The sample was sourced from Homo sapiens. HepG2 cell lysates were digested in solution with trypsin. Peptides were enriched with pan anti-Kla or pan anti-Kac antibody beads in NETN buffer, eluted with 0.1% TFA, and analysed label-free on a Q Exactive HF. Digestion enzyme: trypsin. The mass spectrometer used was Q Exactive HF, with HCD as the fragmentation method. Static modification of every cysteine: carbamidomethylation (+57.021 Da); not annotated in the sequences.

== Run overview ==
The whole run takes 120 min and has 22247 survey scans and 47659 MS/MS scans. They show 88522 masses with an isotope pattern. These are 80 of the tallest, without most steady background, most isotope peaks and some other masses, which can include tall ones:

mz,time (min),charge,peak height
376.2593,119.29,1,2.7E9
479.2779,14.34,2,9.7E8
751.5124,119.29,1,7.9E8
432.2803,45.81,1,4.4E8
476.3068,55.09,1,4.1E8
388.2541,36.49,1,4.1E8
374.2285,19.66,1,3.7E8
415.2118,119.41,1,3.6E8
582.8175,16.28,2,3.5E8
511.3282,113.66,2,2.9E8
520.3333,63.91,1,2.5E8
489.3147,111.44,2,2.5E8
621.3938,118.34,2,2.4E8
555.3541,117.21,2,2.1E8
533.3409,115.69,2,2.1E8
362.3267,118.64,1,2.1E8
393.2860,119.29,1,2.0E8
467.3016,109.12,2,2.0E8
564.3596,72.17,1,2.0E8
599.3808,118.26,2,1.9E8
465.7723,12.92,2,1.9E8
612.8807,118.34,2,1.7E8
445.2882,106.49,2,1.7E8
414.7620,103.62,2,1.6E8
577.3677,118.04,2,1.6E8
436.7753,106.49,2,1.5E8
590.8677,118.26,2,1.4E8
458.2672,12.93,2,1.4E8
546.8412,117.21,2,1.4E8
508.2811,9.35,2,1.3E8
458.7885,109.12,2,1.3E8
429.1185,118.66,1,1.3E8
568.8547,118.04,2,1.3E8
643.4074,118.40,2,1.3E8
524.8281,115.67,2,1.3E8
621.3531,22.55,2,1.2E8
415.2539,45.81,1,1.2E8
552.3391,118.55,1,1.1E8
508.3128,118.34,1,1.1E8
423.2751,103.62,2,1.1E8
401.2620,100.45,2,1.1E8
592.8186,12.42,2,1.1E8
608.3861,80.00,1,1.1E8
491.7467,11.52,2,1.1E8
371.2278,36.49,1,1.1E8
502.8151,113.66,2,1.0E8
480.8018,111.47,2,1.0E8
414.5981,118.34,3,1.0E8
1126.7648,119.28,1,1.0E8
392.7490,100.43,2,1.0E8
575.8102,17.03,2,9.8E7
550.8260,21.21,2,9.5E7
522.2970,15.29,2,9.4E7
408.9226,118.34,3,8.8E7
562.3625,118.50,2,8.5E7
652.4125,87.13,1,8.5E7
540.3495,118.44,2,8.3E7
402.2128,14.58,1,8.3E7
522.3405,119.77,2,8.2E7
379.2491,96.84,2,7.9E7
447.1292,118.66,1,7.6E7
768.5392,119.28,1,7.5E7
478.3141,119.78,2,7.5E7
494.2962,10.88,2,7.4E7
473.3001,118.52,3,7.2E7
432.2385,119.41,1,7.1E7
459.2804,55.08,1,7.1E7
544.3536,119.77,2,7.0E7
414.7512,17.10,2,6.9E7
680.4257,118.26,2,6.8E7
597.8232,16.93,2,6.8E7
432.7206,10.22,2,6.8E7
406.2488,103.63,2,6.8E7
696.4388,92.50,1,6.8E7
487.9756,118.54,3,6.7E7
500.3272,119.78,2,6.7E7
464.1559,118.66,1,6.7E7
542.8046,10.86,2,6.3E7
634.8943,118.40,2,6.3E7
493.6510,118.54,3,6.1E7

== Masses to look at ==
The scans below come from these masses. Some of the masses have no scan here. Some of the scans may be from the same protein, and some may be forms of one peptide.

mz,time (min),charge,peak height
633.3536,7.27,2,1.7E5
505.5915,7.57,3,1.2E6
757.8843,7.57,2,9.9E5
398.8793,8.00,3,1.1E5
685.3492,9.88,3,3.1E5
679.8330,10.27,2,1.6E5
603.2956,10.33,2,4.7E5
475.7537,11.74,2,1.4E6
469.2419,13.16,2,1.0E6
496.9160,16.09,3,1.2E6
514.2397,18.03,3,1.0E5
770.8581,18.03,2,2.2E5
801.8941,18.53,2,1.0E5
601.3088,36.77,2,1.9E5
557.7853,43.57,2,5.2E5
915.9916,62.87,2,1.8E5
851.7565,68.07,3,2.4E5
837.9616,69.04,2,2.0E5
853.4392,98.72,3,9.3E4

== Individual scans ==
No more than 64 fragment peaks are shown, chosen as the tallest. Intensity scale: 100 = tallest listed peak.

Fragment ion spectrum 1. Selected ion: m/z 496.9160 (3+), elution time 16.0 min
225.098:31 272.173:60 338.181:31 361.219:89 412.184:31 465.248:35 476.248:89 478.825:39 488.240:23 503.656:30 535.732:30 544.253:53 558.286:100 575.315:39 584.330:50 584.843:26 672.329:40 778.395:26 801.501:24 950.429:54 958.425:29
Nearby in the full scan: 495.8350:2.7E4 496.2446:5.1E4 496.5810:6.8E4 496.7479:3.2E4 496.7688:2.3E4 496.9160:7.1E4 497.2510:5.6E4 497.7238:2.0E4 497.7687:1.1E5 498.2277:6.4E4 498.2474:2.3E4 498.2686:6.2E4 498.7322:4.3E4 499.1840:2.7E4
Fragment annotation:
361.219	y3+
476.248	y4+
575.315	y5+
950.429	y8+
544.253	y9++
558.286	y5-NH3+
535.732	y9-NH3++
338.181	internal K(+72.02)H
Likeliest peptide: LSK(+72.02)HCSQVDSVR with an M+1 precursor
Match confidence: weak
Source protein: Src substrate cortactin (CTTN, Q14247), if the peptide is right

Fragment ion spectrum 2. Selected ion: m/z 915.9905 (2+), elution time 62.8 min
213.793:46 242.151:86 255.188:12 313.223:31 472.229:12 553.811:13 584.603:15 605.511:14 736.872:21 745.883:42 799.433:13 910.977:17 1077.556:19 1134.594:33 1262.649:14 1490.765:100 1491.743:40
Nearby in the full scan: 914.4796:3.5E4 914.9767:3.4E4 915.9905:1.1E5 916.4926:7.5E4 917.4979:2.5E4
Fragment annotation:
1134.594	y9+
1490.765	y13+
745.883	y13++
242.151	b3+
Likeliest peptide: LGAVPATSGPTTFK(+72.02)QQR
Match confidence: very weak
Source protein: Zinc finger protein 512 (ZNF512, Q96ME7), if the peptide is right

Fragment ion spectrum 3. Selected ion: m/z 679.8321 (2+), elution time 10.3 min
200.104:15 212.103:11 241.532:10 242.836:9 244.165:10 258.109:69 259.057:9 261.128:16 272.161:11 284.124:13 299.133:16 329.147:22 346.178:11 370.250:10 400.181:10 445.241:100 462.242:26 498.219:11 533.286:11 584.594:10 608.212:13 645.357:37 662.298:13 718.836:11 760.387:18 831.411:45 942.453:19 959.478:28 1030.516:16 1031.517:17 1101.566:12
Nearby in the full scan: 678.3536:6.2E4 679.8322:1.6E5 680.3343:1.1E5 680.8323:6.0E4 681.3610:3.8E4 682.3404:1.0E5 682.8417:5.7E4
Fragment annotation:
445.241	y4+
645.357	y5+
760.387	y6+
831.411	y7+
959.478	y8+
1030.516	y9+
1101.566	y10+
258.109	b3+
329.147	b4+
400.181	b5+
942.453	y8-NH3+
200.104	internal AQ
212.103	internal PN
299.133	internal PNS
1031.517	y9+ M+1
Likeliest peptide: GEAAAQADK(+72.02)PNSK
Match confidence: strong
Source protein: Inhibitor of growth protein 1 (ING1, Q9UK53)

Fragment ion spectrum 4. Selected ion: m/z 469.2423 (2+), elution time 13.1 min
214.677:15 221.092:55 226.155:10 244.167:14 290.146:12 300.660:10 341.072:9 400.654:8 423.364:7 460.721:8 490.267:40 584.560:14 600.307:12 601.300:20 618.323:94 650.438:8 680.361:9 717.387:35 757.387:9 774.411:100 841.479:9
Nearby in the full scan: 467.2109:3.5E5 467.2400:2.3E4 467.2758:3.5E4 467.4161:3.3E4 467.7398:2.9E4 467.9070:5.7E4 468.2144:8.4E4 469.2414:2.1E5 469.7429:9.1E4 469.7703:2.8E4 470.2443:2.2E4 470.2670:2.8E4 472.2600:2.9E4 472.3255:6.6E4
Fragment annotation:
290.146	y2+
490.267	y3+
618.323	y4+
717.387	y5+
774.411	y6+
221.092	b2+
600.307	y4-H2O+
601.300	y4-NH3+
300.660	y4-H2O++
757.387	y6-NH3+
460.721	p-NH3++
Likeliest peptide: YGVQK(+72.02)DR
Match confidence: strong
Source protein: Src substrate cortactin (CTTN, Q14247)

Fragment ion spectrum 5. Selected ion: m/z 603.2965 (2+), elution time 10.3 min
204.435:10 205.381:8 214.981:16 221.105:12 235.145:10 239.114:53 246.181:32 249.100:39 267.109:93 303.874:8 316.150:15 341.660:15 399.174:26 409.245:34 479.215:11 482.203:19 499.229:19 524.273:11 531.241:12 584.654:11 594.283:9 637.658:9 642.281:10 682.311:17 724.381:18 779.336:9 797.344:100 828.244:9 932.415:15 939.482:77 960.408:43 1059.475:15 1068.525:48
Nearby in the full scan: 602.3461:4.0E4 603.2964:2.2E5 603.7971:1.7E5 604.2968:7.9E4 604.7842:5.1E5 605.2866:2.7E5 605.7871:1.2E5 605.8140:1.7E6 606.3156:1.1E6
Fragment annotation:
246.181	y2+
409.245	y3+
524.273	y4+
724.381	y5+
939.482	y7+
1068.525	y8+
267.109	b2+
482.203	b4+
682.311	b5+
341.660	b5++
797.344	b6+
399.174	b6++
960.408	b7+
1059.475	b8+
249.100	b2-H2O+
779.336	b6-H2O+
239.114	a2+
932.415	a7+
594.283	p-H2O++
316.150	internal K(+72.02)D
479.215	internal K(+72.02)DY
531.241	internal SQK(+72.02)D
Likeliest peptide: HESQK(+72.02)DYVK
Match confidence: strong
Source protein: Src substrate cortactin (CTTN, Q14247)

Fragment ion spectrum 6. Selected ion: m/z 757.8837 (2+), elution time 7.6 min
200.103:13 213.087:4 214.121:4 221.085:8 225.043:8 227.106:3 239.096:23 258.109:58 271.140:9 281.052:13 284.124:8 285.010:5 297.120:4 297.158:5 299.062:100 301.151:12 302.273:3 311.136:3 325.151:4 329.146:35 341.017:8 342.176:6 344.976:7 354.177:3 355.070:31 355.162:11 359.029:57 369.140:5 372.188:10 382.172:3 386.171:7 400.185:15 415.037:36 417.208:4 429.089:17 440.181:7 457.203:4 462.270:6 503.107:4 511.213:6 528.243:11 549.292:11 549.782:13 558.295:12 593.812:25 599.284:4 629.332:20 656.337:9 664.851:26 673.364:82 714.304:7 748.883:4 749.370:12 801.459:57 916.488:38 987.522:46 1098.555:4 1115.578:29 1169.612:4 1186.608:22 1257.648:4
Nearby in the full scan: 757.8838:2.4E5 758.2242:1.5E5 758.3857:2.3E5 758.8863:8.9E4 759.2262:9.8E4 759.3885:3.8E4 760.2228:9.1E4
Relative to scan 3, this peptide measures about 156.10 Da heavier. Recurring here: scan 3's b3+, b4+ and b5+. Moved by the same mass: that scan's y5+ to 801.459 (y6+ here), y6+ to 916.488 (y7+ here), y7+ to 987.522 (y8+ here), y8+ to 1115.578 (y9+ here), y9+ to 1186.608 (y10+ here).
Fragment annotation:
462.270	y3+
673.364	y5+
801.459	y6+
916.488	y7+
987.522	y8+
1115.578	y9+
558.295	y9++
1186.608	y10+
593.812	y10++
1257.648	y11+
629.332	y11++
664.851	y12++
258.109	b3+
329.146	b4+
400.185	b5+
528.243	b6+
599.284	b7+
714.304	b8+
656.337	y5-NH3+
1098.555	y9-NH3+
549.292	y9-H2O++
549.782	y9-NH3++
311.136	b4-H2O+
382.172	b5-H2O+
511.213	b6-NH3+
301.151	a4+
372.188	a5+
748.883	p-H2O++
749.370	p-NH3++
200.103	internal AQ
214.121	internal AAA
271.140	internal AAQ
342.176	internal AAAQ
Likeliest peptide: GEAAAQADKPNSK(+72.02)R
Match confidence: strong
Source protein: Inhibitor of growth protein 1 (ING1, Q9UK53)

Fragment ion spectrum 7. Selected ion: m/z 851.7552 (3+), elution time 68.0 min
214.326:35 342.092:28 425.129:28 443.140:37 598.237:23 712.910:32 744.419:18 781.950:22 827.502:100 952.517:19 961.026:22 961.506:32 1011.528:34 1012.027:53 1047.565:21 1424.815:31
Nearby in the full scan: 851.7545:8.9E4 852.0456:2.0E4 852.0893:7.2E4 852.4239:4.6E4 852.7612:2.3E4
Fragment annotation:
1424.815	y11+
712.910	y11++
1011.528	y16++
342.092	b3-H2O+
443.140	b4-H2O+
1012.027	y16++ M+1
Likeliest peptide: EDDTATEETHPVSWKPEIIK(+72.02)R
Match confidence: very weak
Source protein: Pleiotropic regulator 1 (PLRG1, O43660), if the peptide is right

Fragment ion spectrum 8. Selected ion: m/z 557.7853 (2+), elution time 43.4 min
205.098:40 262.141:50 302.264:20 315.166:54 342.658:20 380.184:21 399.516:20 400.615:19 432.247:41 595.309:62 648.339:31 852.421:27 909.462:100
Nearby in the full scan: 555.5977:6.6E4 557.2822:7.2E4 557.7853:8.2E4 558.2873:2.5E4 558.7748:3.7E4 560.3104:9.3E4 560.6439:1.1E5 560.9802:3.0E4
Fragment annotation:
262.141	y2+
432.247	y4+
595.309	y5+
909.462	y8+
205.098	b2+
852.421	b8+
315.166	internal GGK(+72.02)
Likeliest peptide: GFGGK(+72.02)YGIDK with an M+1 precursor
Match confidence: weak
Source protein: Src substrate cortactin (CTTN, Q14247), if the peptide is right

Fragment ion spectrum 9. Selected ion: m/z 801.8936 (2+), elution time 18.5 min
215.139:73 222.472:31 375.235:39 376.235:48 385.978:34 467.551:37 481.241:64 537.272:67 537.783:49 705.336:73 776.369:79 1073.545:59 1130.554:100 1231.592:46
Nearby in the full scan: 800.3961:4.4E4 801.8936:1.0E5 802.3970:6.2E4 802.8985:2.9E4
Fragment annotation:
481.241	y5+
705.336	y7+
776.369	y8+
1073.545	y10+
537.272	y10++
1130.554	y11+
1231.592	y12+
215.139	a2+
Likeliest peptide: ELETGPK(+72.02)ASHGYGGK
Match confidence: weak
Source protein: Src substrate cortactin (CTTN, Q14247), if the peptide is right

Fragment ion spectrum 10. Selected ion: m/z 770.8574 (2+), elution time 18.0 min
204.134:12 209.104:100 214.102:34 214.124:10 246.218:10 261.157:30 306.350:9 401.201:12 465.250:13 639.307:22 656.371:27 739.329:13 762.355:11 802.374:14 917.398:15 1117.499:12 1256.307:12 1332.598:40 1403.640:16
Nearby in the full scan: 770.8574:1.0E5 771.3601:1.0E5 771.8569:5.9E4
Fragment annotation:
204.134	y2+
261.157	y3+
465.250	y5+
639.307	y7+
802.374	y8+
917.398	y9+
1117.499	y10+
1332.598	y12+
1403.640	y13+
209.104	b2+
739.329	b6+
762.355	p-NH3++
Likeliest peptide: HASQK(+72.02)DYSSGFGGK
Match confidence: strong
Source protein: Src substrate cortactin (CTTN, Q14247)

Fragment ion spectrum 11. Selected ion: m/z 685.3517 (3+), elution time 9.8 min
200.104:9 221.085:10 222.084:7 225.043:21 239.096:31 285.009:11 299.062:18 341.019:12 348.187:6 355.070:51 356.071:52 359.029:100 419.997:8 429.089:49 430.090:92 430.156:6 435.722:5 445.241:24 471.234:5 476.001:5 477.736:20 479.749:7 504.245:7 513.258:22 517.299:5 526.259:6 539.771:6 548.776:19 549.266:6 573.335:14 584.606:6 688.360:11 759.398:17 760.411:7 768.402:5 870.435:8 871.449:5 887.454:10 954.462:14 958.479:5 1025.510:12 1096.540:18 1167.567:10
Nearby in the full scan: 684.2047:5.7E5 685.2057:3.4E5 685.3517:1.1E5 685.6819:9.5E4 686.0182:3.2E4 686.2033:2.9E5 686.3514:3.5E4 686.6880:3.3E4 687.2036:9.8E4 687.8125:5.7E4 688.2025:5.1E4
Fragment annotation:
348.187	y3+
445.241	y4+
573.335	y5+
688.360	y6+
759.398	y7+
887.454	y8+
958.479	y9+
479.749	y9++
200.104	b3+
471.234	b5+
768.402	b7+
954.462	b9+
477.736	b9++
1025.510	b10+
513.258	b10++
1096.540	b11+
548.776	b11++
1167.567	b12+
870.435	y8-NH3+
435.722	y8-NH3++
504.245	b10-H2O++
539.771	b11-H2O++
Likeliest peptide: AGADRPK(+72.02)GEAAAQADKPNSK
Match confidence: strong
Source protein: Inhibitor of growth protein 1 (ING1, Q9UK53)

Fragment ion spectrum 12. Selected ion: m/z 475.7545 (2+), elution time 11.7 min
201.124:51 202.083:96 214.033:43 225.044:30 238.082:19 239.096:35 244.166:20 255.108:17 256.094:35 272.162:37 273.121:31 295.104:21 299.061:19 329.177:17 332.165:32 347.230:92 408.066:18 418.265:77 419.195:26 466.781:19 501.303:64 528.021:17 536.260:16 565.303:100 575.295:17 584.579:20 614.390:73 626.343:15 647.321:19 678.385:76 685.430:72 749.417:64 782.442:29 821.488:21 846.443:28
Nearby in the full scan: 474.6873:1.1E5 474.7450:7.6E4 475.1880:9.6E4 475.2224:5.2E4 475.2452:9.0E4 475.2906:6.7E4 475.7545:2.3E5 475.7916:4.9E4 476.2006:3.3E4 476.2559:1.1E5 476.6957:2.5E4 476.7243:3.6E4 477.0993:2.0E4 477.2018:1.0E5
Fragment annotation:
347.230	y2+
418.265	y3+
565.303	y4+
678.385	y5+
749.417	y6+
202.083	b2+
273.121	b3+
501.303	y4-CH4SO+
614.390	y5-CH4SO+
685.430	y6-CH4SO+
255.108	b3-H2O+
256.094	b3-NH3+
244.166	internal AK(+72.02)-CO
272.162	internal AK(+72.02)
332.165	internal ALM(+15.99)
419.195	internal M(+15.99)AK(+72.02)
Likeliest peptide: NSALM(+15.99)AK(+72.02)K
Match confidence: moderate
Also possible: NSALM(+15.99)AKK(+72.02) (very weak)
Localization is not certain.
Source protein: Pleiotropic regulator 1 (PLRG1, O43660), if the peptide is right

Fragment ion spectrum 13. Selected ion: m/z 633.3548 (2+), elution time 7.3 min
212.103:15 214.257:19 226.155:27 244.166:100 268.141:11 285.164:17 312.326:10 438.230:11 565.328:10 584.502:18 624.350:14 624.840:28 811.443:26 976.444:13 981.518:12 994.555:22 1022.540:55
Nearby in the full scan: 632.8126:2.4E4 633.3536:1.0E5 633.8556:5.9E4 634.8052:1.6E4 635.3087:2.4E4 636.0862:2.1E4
Fragment annotation:
244.166	y2+
285.164	b2+
811.443	b6+
1022.540	b8+
226.155	y2-H2O+
438.230	y4-NH3+
268.141	b2-NH3+
624.350	p-H2O++
624.840	p-NH3++
212.103	internal PN
Likeliest peptide: QRPK(+72.02)TQPNPK
Match confidence: weak
Source protein: Zinc finger protein 512 (ZNF512, Q96ME7), if the peptide is right

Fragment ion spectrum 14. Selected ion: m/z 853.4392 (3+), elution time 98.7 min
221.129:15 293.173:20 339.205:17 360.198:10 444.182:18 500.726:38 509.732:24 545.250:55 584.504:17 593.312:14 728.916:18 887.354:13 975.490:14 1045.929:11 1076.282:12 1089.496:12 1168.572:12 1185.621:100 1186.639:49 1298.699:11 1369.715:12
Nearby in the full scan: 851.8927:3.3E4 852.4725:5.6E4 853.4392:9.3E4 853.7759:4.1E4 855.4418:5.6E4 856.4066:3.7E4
Fragment annotation:
360.198	y3+
975.490	y8+
1185.621	y10+
593.312	y10++
1298.699	y11+
1089.496	b11+
887.354	b9-H2O+
339.205	internal PLQ
Likeliest peptide: M(+15.99)PSESAAQSLAVALPLQTK(+72.02)ADANR with an M+1 precursor
Match confidence: weak
Source protein: Pleiotropic regulator 1 (PLRG1, O43660), if the peptide is right

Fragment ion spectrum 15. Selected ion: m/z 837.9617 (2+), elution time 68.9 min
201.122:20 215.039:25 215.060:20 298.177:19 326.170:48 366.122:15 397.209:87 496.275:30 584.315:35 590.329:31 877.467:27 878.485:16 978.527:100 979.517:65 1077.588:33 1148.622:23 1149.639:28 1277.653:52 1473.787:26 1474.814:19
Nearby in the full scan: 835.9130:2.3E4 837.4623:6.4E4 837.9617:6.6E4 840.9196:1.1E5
Fragment annotation:
590.329	y5+
877.467	y7+
978.527	y8+
1077.588	y9+
1148.622	y10+
1277.653	y11+
1473.787	y13+
201.122	b2+
298.177	b3+
584.315	b11-H2O++
326.170	internal PVE
397.209	internal PVEA
496.275	internal PVEAV
Likeliest peptide: TVPVEAVTSK(+72.02)TSNIR with an M+1 precursor
Match confidence: strong
Source protein: Src substrate cortactin (CTTN, Q14247)

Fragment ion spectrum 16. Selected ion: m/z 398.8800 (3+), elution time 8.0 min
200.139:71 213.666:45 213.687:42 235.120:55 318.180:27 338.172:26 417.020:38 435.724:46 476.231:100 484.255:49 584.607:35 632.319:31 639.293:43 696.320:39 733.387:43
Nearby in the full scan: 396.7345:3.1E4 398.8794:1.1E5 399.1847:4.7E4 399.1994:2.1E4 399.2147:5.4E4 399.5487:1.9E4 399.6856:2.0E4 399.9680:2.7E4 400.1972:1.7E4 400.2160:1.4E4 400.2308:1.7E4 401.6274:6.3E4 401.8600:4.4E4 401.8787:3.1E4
Fragment annotation:
318.180	y3+
733.387	y6+
435.724	y7++
484.255	y8++
200.139	a2+
Likeliest peptide: NLPHSK(+72.02)QGNK
Match confidence: very weak
Source protein: Target of EGR1 protein 1 (TOE1, Q96GM8), if the peptide is right

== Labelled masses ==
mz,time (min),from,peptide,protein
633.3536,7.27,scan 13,QRPK(+72.02)TQPNPK (only a guess),"ZNF512, if the peptide is right"
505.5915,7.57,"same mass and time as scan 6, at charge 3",GEAAAQADKPNSK(+72.02)R,ING1
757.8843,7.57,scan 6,GEAAAQADKPNSK(+72.02)R,ING1
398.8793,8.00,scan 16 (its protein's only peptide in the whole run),NLPHSK(+72.02)QGNK (only a guess),"TOE1, if the peptide is right (rests on one peptide)"
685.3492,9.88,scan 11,AGADRPK(+72.02)GEAAAQADKPNSK,ING1
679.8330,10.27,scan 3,GEAAAQADK(+72.02)PNSK,ING1
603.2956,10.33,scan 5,HESQK(+72.02)DYVK,CTTN
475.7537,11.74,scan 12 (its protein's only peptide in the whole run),NSALM(+15.99)AK(+72.02)K (uncertain),"PLRG1, if the peptide is right (rests on one peptide)"
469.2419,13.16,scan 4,YGVQK(+72.02)DR,CTTN
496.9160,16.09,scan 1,LSK(+72.02)HCSQVDSVR with an M+1 precursor (only a guess),"CTTN, if the peptide is right"
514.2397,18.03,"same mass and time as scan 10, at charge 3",HASQK(+72.02)DYSSGFGGK,CTTN
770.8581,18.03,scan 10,HASQK(+72.02)DYSSGFGGK,CTTN
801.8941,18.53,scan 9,ELETGPK(+72.02)ASHGYGGK (only a guess),"CTTN, if the peptide is right"
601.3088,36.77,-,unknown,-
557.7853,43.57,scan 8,GFGGK(+72.02)YGIDK with an M+1 precursor (only a guess),"CTTN, if the peptide is right"
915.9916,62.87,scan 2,LGAVPATSGPTTFK(+72.02)QQR (only a guess),"ZNF512, if the peptide is right"
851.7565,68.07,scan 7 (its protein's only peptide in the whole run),EDDTATEETHPVSWKPEIIK(+72.02)R (only a guess),"PLRG1, if the peptide is right (rests on one peptide)"
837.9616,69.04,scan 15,TVPVEAVTSK(+72.02)TSNIR with an M+1 precursor,CTTN
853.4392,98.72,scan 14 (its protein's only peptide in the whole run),M(+15.99)PSESAAQSLAVALPLQTK(+72.02)ADANR with an M+1 precursor (only a guess),"PLRG1, if the peptide is right (rests on one peptide)"

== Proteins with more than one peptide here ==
- Scans 3, 6 and 11: 3 peptides of Inhibitor of growth protein 1 (ING1, Q9UK53). These scans cover residues 272-292 of its 422 residues.
- Scans 4, 5, 10 and 15: 4 peptides of Src substrate cortactin (CTTN, Q14247). These scans cover residues 148-161, 222-230, 310-316 and 337-351 of its 550 residues. Scans 1, 8 and 9 may belong here too.